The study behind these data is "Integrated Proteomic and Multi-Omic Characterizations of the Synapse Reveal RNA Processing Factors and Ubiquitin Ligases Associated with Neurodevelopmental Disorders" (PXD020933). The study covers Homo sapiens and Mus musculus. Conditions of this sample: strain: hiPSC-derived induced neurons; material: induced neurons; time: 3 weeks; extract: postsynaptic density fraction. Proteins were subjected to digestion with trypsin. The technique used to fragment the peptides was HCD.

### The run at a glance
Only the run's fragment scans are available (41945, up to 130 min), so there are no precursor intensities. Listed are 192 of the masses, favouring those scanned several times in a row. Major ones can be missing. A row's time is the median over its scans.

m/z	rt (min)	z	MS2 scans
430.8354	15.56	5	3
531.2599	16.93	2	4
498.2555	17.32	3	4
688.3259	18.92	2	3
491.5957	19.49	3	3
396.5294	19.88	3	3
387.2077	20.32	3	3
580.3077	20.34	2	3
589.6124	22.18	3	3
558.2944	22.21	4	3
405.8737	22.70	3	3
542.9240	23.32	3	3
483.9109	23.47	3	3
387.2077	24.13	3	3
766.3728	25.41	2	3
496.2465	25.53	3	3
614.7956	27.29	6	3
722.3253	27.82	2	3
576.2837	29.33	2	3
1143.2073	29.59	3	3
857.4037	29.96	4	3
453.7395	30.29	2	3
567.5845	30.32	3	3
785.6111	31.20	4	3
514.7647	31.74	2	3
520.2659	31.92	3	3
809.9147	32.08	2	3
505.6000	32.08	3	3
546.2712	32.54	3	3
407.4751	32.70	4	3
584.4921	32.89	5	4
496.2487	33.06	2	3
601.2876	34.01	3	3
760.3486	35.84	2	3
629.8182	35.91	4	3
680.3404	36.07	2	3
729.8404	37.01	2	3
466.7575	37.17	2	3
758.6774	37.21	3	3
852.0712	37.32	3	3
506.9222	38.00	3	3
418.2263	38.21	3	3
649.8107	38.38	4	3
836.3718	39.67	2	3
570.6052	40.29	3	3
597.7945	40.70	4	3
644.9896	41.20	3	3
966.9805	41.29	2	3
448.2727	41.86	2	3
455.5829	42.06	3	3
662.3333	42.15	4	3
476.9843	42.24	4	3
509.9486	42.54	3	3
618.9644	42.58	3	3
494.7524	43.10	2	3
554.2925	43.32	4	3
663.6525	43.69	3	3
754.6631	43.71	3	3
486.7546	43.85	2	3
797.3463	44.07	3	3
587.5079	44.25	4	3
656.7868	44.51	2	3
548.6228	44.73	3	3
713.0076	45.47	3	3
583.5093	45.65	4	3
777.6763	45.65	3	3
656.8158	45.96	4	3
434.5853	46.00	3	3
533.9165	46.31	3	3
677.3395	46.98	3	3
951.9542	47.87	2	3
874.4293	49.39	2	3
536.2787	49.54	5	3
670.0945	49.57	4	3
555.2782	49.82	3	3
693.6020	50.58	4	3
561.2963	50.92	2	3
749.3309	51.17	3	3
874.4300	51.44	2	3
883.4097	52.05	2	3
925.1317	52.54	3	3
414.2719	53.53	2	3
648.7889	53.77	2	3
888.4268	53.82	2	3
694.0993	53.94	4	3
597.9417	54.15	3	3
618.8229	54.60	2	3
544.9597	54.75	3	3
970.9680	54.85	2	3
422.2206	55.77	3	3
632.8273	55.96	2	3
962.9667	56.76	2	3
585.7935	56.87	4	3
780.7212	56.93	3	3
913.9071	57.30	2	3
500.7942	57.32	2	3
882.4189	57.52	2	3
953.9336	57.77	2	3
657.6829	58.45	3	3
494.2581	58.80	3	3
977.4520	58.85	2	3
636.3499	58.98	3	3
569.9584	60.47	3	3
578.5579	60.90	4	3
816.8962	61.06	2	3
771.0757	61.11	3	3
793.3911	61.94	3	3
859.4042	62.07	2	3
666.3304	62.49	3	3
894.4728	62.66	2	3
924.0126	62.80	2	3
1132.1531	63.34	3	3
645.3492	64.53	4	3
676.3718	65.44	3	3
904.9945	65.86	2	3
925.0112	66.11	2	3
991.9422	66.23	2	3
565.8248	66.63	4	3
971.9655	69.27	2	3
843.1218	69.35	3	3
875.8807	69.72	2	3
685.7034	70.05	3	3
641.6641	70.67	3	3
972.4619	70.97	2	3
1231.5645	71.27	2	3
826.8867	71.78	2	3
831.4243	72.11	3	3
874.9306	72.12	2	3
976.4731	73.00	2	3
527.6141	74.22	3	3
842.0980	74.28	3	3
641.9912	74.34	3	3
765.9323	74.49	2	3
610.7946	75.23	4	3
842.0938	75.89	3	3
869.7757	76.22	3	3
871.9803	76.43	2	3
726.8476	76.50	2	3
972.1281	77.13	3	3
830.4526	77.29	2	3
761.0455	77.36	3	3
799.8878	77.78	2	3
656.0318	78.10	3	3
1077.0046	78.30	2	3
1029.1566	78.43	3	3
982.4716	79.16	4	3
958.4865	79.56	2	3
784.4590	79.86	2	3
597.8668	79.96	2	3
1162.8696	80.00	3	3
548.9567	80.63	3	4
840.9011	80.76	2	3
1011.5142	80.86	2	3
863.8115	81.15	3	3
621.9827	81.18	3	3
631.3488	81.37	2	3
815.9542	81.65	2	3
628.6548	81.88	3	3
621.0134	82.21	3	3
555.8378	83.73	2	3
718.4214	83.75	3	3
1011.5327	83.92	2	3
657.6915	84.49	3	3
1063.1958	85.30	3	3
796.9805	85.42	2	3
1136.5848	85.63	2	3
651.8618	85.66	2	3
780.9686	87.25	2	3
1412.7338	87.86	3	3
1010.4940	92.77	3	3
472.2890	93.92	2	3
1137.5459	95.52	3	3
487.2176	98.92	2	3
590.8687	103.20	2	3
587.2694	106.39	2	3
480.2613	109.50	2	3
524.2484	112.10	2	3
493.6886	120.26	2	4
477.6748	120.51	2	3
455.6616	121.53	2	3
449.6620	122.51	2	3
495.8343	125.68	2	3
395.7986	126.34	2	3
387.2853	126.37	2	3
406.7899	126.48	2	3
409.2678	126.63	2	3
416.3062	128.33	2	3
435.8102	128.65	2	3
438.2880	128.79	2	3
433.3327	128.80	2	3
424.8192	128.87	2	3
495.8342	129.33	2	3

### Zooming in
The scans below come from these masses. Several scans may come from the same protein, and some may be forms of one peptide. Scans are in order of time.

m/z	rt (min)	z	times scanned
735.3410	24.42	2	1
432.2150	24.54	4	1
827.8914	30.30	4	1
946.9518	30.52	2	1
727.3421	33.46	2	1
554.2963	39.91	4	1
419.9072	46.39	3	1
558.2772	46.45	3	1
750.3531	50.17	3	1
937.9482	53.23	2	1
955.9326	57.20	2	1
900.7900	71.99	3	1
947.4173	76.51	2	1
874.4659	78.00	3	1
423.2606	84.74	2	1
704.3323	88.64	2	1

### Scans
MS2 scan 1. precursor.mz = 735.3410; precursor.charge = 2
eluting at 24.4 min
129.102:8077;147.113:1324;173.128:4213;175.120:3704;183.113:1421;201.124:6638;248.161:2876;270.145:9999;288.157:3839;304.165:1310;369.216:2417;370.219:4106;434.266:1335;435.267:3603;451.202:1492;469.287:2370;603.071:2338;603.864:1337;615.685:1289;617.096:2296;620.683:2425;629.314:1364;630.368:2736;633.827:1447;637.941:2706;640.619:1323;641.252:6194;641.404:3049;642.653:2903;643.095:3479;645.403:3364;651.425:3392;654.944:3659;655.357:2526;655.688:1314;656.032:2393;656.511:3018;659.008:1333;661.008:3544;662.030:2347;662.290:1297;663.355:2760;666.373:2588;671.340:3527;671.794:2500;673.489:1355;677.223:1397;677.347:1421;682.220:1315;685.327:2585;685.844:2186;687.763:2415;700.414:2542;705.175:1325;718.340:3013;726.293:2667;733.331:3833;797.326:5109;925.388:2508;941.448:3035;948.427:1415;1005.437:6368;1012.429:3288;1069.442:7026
Peak annotations:
mz,ion
270.145,b3-18
1069.442,y9
201.124,b2
797.326,y6
173.128,a2
288.157,b3
733.331,y6-64
175.120,y1
1012.429,y8
726.293,y5
925.388,y7
451.202,y3
183.113,b2-18
948.427,y8-64
304.165,y2
Top hit: ISSLGSQAM(ox)QM(ox)ER (prob. 0.99)
Protein: Breakpoint cluster region protein (BCR, P11274)

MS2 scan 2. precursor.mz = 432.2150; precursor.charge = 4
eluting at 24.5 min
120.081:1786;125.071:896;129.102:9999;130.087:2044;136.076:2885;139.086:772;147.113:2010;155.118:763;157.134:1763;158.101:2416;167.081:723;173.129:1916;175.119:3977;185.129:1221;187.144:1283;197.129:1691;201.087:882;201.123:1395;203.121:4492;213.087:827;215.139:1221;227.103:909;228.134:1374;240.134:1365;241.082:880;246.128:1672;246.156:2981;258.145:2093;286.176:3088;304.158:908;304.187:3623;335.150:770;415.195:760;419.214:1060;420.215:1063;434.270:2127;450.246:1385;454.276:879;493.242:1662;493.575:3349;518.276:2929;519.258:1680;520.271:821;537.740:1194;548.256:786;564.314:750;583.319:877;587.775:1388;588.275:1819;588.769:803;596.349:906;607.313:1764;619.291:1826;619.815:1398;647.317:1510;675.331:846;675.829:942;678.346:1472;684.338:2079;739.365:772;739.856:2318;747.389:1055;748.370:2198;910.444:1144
Peak annotations:
mz,ion
129.102,y1-18
136.076,immonium Y
739.856,b13^2+
748.370,b7
130.087,y1-17
147.113,y1
120.081,immonium F
519.258,b4
647.317,b6
228.134,y4-18^2+
240.134,b2-17
Top hit: KQFDAGTVNYEQPTK (prob. 0.90)
Protein: RNA-binding protein 5 (RBM5, P52756)

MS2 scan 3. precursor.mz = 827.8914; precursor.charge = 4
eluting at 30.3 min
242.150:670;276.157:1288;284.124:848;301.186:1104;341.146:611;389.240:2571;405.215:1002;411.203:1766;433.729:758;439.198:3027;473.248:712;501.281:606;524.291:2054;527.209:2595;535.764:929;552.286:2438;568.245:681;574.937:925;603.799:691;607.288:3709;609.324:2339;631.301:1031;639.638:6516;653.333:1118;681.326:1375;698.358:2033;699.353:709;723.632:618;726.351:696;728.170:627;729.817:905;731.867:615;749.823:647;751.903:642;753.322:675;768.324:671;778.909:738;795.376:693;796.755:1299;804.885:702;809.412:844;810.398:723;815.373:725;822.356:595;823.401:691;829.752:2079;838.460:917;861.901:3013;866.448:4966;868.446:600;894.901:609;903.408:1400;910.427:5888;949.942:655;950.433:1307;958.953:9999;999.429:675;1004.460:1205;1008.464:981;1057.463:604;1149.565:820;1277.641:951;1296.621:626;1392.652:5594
Peak annotations:
mz,ion
958.953,y19^2+
639.638,y19^3+
910.427,y18^2+
1392.652,b15
866.448,b9
607.288,y18^3+
861.901,y17^2+
527.209,int. PADGAD
552.286,b6-18
698.358,b7
681.326,b7-17
950.433,y19-17^2+
301.186,y3
631.301,y7
535.764,y11^2+
574.937,y17^3+
838.460,a9
284.124,int. PAD
1149.565,b12
433.729,b9^2+
473.248,b5
603.799,b13^2+
949.942,y19-18^2+
1296.621,y13
341.146,int. PADG
Top hit: ASASRPQPAPADGADPPPAEEPEARPDGEGSPGK (prob. 0.90)
Protein: Breakpoint cluster region protein (BCR, P11274)

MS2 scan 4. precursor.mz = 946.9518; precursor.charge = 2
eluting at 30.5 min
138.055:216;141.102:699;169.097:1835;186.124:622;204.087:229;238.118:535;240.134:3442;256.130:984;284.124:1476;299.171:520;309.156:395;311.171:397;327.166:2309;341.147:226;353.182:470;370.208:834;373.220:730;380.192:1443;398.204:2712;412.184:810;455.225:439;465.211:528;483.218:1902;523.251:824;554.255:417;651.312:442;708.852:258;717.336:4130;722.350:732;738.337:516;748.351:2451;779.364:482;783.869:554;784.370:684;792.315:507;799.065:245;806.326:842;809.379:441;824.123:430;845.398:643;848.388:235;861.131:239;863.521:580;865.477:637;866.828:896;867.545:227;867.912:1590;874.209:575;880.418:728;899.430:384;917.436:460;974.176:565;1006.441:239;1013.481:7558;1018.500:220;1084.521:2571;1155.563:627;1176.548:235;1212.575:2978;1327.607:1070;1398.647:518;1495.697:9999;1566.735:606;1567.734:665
Peak annotations:
mz,ion
1495.697,y15
1013.481,y9
717.336,y6
240.134,int. PAA
1212.575,y12
398.204,b5
1084.521,y10
748.351,y15^2+
327.166,b4
483.218,int. PADGAA
169.097,int. PA
867.912,y18^2+
284.124,int. PAD
380.192,b5-18
1327.607,y13
256.130,b3
370.208,a5
523.251,int. PAAPAD
412.184,int. PADGA
373.220,y3
880.418,b11
141.102,int. PA-28
784.370,y16^2+ isotope
1567.734,y16 isotope
845.398,y7
1155.563,y11
1566.735,y16
783.869,y16^2+
238.118,b3-18
299.171,a4
1398.647,y14
738.337,b9
809.379,b10
311.171,int. AAPA
309.156,b4-18
341.147,int. PADG
Top hit: ASPAAPADGAAPAQPSC(cam)PTR (prob. 0.99)
Protein: a variant or close relative of Calmodulin-regulated spectrin-associated protein 3 (CAMSAP3, Q9P1Y5)

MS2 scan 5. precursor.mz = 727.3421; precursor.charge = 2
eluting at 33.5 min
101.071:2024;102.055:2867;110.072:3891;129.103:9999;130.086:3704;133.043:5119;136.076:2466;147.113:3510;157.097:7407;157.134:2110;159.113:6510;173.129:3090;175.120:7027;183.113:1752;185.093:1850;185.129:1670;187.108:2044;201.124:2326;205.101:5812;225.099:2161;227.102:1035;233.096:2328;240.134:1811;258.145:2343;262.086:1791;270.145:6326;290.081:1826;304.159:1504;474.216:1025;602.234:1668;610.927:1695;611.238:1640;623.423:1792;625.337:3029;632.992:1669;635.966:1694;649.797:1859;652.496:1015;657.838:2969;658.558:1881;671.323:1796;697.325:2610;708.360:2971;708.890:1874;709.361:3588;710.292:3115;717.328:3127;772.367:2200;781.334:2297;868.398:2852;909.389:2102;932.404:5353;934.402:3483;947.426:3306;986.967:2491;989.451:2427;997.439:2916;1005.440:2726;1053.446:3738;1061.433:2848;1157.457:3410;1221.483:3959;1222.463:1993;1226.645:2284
Relative to scan 1, the neutral mass is about 16.00 Da lighter. Shared peaks include scan 1's b2, y1 and y2. Shifted by that mass: that scan's y5 to 710.292, y6 to 781.334, y7 to 909.389, y9 to 1053.446.
Peak annotations:
mz,ion
175.120,y1
270.145,b3-18
1053.446,y9
710.292,y5
173.129,a2
102.055,immonium E
989.451,y9-64
201.124,b2
781.334,y6
909.389,y7
101.071,immonium Q
183.113,b2-18
304.159,y2
Top hit: ISSLGSQAM(ox)QMER (prob. 0.65); alternatively ISSLGSQAMQM(ox)ER (prob. 0.30)
These differ only in where the modification sits.
Protein: Breakpoint cluster region protein (BCR, P11274)

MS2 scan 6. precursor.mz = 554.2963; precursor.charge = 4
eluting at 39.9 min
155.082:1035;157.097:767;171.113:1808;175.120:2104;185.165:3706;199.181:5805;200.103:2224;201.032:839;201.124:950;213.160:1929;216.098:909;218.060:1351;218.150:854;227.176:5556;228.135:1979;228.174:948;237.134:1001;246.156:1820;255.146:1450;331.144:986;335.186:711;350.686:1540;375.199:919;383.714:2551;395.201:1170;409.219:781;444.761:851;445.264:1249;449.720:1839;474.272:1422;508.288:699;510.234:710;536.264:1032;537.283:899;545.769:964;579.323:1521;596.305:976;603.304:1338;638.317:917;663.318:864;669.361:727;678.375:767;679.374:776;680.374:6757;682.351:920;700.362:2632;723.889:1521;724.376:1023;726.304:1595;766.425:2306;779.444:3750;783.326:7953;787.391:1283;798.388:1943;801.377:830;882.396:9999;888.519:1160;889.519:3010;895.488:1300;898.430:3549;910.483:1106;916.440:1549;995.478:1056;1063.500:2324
Peak annotations:
mz,ion
898.430,y7
798.388,y14^2+
449.720,y7^2+
171.113,b2
916.440,y16^2+
201.124,y2-17
638.317,y5
218.150,y2
801.377,y6
Top hit: AVLVVHPDKATGQPYEQYAK (prob. 0.90)
Protein: Auxilin (DNAJC6, O75061) (or a close relative)
Probable co-eluting peptide: GC(cam)GVVKFESPEVAER [z=3] - y1 175.120, b2 218.060, y3 375.199, y6 700.362, y7 787.391, y9 1063.500

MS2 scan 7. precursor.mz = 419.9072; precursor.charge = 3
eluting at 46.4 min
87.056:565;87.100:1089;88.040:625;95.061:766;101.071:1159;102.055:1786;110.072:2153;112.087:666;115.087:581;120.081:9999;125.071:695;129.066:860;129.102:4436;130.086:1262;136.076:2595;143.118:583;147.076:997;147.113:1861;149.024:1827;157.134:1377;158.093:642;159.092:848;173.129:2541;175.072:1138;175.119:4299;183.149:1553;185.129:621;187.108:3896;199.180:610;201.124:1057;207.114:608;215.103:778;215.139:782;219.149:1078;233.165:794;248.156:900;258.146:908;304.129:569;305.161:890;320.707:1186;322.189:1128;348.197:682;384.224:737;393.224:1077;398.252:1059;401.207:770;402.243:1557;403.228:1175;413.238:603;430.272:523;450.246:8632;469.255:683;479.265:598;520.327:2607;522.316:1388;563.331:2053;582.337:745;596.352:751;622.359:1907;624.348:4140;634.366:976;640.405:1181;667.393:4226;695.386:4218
Peak annotations:
mz,ion
120.081,immonium F
450.246,y4
175.119,y1
667.393,a7
695.386,b7
624.348,b6
563.331,y5
102.055,immonium E
157.134,int. AL-28
101.071,a2
322.189,y2
393.224,y3
398.252,b4
634.366,y6
248.156,b5^2+
305.161,y2-17
129.066,b2
596.352,a6
348.197,b7^2+
112.087,immonium R-17
158.093,y1-17
185.129,int. AL
Top hit: AGRLPEALGAFR (prob. 0.50); alternatively AGRLPEAIGAFR (prob. 0.50)
These differ only by I and L, which have the same mass.
Protein: LON peptidase N-terminal domain and RING finger protein 2 (LONRF2, Q1L5Z9)

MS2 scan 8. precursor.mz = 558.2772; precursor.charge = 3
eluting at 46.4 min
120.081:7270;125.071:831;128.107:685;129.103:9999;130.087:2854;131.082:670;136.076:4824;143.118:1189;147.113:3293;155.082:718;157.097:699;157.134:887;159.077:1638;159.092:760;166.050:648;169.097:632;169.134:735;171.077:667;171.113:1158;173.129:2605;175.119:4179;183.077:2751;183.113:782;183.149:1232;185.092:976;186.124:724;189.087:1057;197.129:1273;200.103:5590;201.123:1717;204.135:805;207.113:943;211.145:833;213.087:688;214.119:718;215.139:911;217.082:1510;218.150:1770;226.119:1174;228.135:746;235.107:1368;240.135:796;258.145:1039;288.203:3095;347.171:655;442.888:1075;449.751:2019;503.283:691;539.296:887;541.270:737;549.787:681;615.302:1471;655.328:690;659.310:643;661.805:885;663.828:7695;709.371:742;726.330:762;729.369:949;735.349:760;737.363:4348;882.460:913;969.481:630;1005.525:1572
Peak annotations:
mz,ion
663.828,y11^2+
120.081,immonium F
200.103,b2
737.363,y12^2+
175.119,y1
288.203,y2
183.077,b2-17
449.751,y7^2+
615.302,y10^2+
442.888,y11^3+
347.171,b3
Top hit: AQFPDSEPPRMELR (prob. 0.90)
Protein: Breakpoint cluster region protein (BCR, P11274)

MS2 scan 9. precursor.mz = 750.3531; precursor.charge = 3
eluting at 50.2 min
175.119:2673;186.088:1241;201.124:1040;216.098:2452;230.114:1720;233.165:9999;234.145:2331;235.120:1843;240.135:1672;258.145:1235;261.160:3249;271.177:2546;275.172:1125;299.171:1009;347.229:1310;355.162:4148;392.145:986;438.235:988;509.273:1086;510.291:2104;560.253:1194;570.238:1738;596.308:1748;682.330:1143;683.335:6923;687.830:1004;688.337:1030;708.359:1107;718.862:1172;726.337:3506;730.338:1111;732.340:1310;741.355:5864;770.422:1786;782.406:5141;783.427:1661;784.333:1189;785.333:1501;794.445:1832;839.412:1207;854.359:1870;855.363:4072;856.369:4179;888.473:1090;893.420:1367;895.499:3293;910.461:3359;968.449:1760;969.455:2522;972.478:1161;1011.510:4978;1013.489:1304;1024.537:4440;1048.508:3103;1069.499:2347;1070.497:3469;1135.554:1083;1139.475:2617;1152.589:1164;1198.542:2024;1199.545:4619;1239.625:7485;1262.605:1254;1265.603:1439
Peak annotations:
mz,ion
683.335,y6
782.406,y7
1011.510,y9
910.461,y8
1139.475,b10
596.308,y5
570.238,b10^2+
258.145,y2-17
560.253,b5
275.172,y2
509.273,y4
438.235,y3
392.145,int. FED
Top hit: MDKNASTFEDVTQVSSAYQK (prob. 0.99)
Protein: Src substrate cortactin (CTTN, Q14247)

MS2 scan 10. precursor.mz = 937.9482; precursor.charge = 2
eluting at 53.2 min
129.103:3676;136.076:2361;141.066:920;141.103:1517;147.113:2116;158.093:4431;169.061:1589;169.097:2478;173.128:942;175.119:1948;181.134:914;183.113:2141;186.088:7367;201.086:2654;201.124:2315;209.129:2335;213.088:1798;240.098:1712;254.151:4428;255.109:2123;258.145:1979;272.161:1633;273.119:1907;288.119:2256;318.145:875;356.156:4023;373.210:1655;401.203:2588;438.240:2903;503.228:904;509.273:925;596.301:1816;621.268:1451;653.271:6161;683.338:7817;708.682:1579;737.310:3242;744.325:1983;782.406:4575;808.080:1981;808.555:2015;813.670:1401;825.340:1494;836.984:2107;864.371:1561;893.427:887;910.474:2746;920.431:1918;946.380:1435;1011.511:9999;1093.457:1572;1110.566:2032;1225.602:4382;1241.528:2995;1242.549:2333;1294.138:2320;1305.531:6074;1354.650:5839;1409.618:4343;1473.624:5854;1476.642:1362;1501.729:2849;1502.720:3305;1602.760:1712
Compared with scan 9, this peptide measures about 374.16 Da lighter. Recurring here: scan 9's y3, y4, y5, y6, y7, y8 and y9.
Peak annotations:
mz,ion
1011.511,y9
683.338,y6
186.088,b2
1354.650,y12
782.406,y7
158.093,a2
1225.602,y11
356.156,b4-18
129.103,y1-18
1502.720,y13 isotope
438.240,y3
1501.729,y13
910.474,y8
136.076,immonium Y
255.109,b3-18
147.113,y1
1110.566,y10
258.145,y2-17
273.119,b3
596.301,y5
1602.760,y14
169.061,b2-17
864.371,b8
509.273,y4
503.228,b5-18
893.427,y8-17
Top hit: NASTFEDVTQVSSAYQK (prob. 0.99)
Protein: Src substrate cortactin (CTTN, Q14247)
Probable co-eluting peptide: LSAEPAPDFSDYSEM(ox)AK [z=2] - b2 201.124, b3 272.161, b4 401.203, y6 744.325, y8 946.380, y9 1093.457, y11 1305.531, y13 1473.624

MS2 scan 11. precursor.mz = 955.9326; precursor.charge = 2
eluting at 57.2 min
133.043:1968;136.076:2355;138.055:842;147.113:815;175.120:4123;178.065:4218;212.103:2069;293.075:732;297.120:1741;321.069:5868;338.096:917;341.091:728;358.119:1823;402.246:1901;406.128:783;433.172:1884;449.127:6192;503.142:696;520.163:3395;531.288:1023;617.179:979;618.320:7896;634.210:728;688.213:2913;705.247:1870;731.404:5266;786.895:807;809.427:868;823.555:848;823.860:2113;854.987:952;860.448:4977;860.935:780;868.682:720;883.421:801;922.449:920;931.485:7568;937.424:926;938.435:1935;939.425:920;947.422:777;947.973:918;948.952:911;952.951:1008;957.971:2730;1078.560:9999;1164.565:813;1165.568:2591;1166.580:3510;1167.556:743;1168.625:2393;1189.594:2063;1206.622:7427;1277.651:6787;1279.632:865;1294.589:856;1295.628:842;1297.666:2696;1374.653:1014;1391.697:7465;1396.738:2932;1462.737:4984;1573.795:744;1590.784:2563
Peak annotations:
mz,ion
1078.560,y9
618.320,y5
931.485,y8
1391.697,y12
1206.622,y10
1277.651,y11
449.127,b3
321.069,b2
731.404,y6
1462.737,y13
860.448,y7
175.120,y1
520.163,b4
688.213,b6-17
1590.784,y14
1189.594,y10-17
133.043,a1
402.246,y3
705.247,b6
531.288,y4
1374.653,y12-17
617.179,b5-17
786.895,y14-18^2+
947.422,precursor-17^2+
293.075,a2
634.210,b5
503.142,b4-17
Top hit: C(cam)C(cam)QANAQFAEISENLR (prob. 0.99)
Protein: Breakpoint cluster region protein (BCR, P11274)

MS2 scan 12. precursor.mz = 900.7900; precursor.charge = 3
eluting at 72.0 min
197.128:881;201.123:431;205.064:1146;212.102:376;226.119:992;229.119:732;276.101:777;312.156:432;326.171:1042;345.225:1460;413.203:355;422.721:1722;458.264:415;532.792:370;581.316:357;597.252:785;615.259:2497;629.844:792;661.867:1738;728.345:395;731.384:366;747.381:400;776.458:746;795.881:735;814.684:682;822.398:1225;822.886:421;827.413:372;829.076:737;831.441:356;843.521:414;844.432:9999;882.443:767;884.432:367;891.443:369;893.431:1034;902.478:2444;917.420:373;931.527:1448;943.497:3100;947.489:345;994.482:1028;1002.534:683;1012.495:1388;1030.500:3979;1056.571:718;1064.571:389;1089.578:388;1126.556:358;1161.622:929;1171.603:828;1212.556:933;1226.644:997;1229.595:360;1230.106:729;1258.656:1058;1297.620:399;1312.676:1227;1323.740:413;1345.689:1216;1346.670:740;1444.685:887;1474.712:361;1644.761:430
Peak annotations:
mz,ion
844.432,y7
1030.500,b10
943.497,y8
615.259,int. PVESSD
422.721,y7^2+
345.225,y3
1012.495,b10-18
1345.689,y12
1258.656,y11
326.171,int. PVE
1226.644,b12
197.128,int. PV
1171.603,y10
229.119,int. VE
1056.571,y9
201.123,int. VE-28
1644.761,b16
822.886,b16^2+
458.264,b4
747.381,y6
917.420,b9
827.413,y7-17
1474.712,y13
413.203,int. PVES
Top hit: TKVEN(deam)GEGTIPVESSDIVPTWDGIR (prob. 0.90)
Protein: Double-stranded RNA-specific adenosine deaminase (ADAR, P55265)

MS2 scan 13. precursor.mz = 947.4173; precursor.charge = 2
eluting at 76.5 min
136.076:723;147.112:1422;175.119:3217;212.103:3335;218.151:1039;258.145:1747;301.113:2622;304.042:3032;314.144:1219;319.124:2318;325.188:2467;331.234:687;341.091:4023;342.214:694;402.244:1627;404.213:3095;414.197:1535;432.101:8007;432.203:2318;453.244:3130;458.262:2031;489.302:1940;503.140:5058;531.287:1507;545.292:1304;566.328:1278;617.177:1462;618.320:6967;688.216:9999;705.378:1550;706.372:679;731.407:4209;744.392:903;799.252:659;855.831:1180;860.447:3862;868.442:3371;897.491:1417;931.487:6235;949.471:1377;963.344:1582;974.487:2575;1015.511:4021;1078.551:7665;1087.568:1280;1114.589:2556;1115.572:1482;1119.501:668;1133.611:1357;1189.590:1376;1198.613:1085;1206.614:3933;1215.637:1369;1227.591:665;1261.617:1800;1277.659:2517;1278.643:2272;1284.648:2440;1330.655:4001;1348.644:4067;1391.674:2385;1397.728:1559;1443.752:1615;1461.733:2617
Relative to scan 11, this peptide measures about 17.03 Da lighter. The peaks in common include scan 11's y5, y6, y7, y8, y9, y10, y11 and y12. Moved by the same mass: that scan's b2 to 304.042, b3 to 432.101, b4 to 503.140, b5 to 617.177, b6 to 688.216.
Peak annotations:
mz,ion
688.216,b6
432.101,b3
1078.551,y9
618.320,y5
931.487,y8
503.140,b4
731.407,y6
1206.614,y10
860.447,y7
175.119,y1
304.042,b2
1277.659,y11
1391.674,y12
402.244,y3
963.344,b8
531.287,y4
617.177,b5
1189.590,y10-17
314.144,int. QAN
799.252,b7-17
Top hit: C(pyrocam)C(cam)QANAQFAEISENLR (prob. 0.90)
Protein: Breakpoint cluster region protein (BCR, P11274)

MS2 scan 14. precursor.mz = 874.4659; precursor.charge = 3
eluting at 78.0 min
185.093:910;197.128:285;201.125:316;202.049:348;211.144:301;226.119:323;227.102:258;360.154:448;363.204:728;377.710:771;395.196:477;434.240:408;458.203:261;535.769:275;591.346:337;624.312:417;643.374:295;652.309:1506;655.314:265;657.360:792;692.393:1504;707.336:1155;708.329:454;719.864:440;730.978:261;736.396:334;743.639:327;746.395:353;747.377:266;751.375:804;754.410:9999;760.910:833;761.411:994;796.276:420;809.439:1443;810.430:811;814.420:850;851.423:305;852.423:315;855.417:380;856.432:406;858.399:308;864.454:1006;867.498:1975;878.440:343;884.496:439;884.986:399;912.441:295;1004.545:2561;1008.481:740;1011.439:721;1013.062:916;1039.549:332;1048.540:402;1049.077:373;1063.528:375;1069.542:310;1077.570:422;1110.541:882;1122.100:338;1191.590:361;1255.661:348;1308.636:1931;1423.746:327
Peak annotations:
mz,ion
754.410,y8
1004.545,b11
867.498,y9
652.309,int. PPPAAW(diox)
692.393,b7
809.439,y16^2+
761.411,y15^2+ isotope
760.910,y15^2+
657.360,y7
377.710,y8^2+
363.204,int. APPP
395.196,int. APPE
434.240,int. PPPAA
1255.661,y12
736.396,y8-18
1423.746,y14
226.119,int. APG
211.144,int. IP
458.203,int. PAAW(diox)
227.102,int. PE
Top hit: LLAPPEAPGSAPPPAAW(diox)VIPGPTTGPK (prob. 0.40)
Protein: Calmodulin-regulated spectrin-associated protein 3 (CAMSAP3, Q9P1Y5), if the peptide is right

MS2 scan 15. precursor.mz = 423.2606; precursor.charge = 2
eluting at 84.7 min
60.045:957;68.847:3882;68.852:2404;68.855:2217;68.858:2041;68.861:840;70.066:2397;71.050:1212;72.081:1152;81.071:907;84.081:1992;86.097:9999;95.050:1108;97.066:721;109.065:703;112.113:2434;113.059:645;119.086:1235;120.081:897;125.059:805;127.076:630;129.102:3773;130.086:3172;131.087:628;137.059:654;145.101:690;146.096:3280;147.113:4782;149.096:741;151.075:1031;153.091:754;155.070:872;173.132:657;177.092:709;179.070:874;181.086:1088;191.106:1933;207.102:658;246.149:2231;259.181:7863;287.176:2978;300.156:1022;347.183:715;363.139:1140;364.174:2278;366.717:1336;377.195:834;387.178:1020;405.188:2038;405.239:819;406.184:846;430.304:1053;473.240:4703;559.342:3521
Peak annotations:
mz,ion
86.097,immonium L/I
259.181,a3
147.113,y1
473.240,b5
129.102,y1-18
559.342,y5
130.086,y1-17
287.176,b3
84.081,immonium K-17
300.156,int. DAL
60.045,immonium S
Top hit: KASDALLK (prob. 0.65)
Protein: B-cell receptor-associated protein 29 (Bcap29, Q61334, Mus musculus), if the peptide is right

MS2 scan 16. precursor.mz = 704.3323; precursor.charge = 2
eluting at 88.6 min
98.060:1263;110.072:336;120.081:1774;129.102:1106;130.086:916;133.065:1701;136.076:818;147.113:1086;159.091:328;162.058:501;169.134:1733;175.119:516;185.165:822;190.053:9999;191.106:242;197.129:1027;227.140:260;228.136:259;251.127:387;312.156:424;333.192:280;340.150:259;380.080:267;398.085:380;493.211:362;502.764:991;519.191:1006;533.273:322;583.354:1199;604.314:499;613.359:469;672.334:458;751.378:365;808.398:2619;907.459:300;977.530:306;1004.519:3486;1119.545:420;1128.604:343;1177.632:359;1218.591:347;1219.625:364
Peak annotations:
mz,ion
190.053,b1
1004.519,y9
808.398,y7
120.081,immonium F
169.134,int. PV-28
129.102,y1-18
147.113,y1
197.129,int. PV
502.764,y9^2+
130.086,y1-17
162.058,a1
604.314,y5
672.334,precursor-64^2+
312.156,int. VDP
1119.545,y10
751.378,y6
159.091,immonium W
533.273,y4
907.459,y8
333.192,y2
340.150,b3-64
Top hit: (ac)-M(ox)VDPVGFAEAWK (prob. 0.90)
Protein: Breakpoint cluster region protein (BCR, P11274)

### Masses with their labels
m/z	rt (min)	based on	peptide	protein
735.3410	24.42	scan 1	ISSLGSQAM(ox)QM(ox)ER	BCR
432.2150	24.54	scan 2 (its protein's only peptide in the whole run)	KQFDAGTVNYEQPTK	RBM5 (rests on one peptide)
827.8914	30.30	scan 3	ASASRPQPAPADGADPPPAEEPEARPDGEGSPGK	BCR
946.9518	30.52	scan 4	ASPAAPADGAAPAQPSC(cam)PTR	a variant or close relative of CAMSAP3
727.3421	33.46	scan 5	ISSLGSQAM(ox)QMER (site uncertain)	BCR
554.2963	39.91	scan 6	AVLVVHPDKATGQPYEQYAK	DNAJC6 (or a close relative)
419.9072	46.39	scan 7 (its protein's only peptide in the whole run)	AGRLPEALGAFR (I or L uncertain)	LONRF2 (rests on one peptide)
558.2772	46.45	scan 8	AQFPDSEPPRMELR	BCR
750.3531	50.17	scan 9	MDKNASTFEDVTQVSSAYQK	CTTN
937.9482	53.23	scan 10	NASTFEDVTQVSSAYQK	CTTN
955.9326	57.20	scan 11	C(cam)C(cam)QANAQFAEISENLR	BCR
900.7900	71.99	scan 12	TKVEN(deam)GEGTIPVESSDIVPTWDGIR	ADAR
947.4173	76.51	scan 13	C(pyrocam)C(cam)QANAQFAEISENLR	BCR
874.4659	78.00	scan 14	LLAPPEAPGSAPPPAAW(diox)VIPGPTTGPK (only a guess)	CAMSAP3, if the peptide is right
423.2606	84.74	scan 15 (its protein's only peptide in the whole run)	KASDALLK (uncertain)	Bcap29, if the peptide is right (rests on one peptide)
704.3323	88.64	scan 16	(ac)-M(ox)VDPVGFAEAWK	BCR

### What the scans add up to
- Scans 1, 3, 5, 8, 11, 13 and 16: 5 peptides of Breakpoint cluster region protein (BCR, P11274). These scans cover residues 1-26, 92-125, 200-212 and 608-623 of its 1271 residues.
- Scans 9 and 10: 2 peptides of Src substrate cortactin (CTTN, Q14247). These scans cover residues 317-336 of its 550 residues.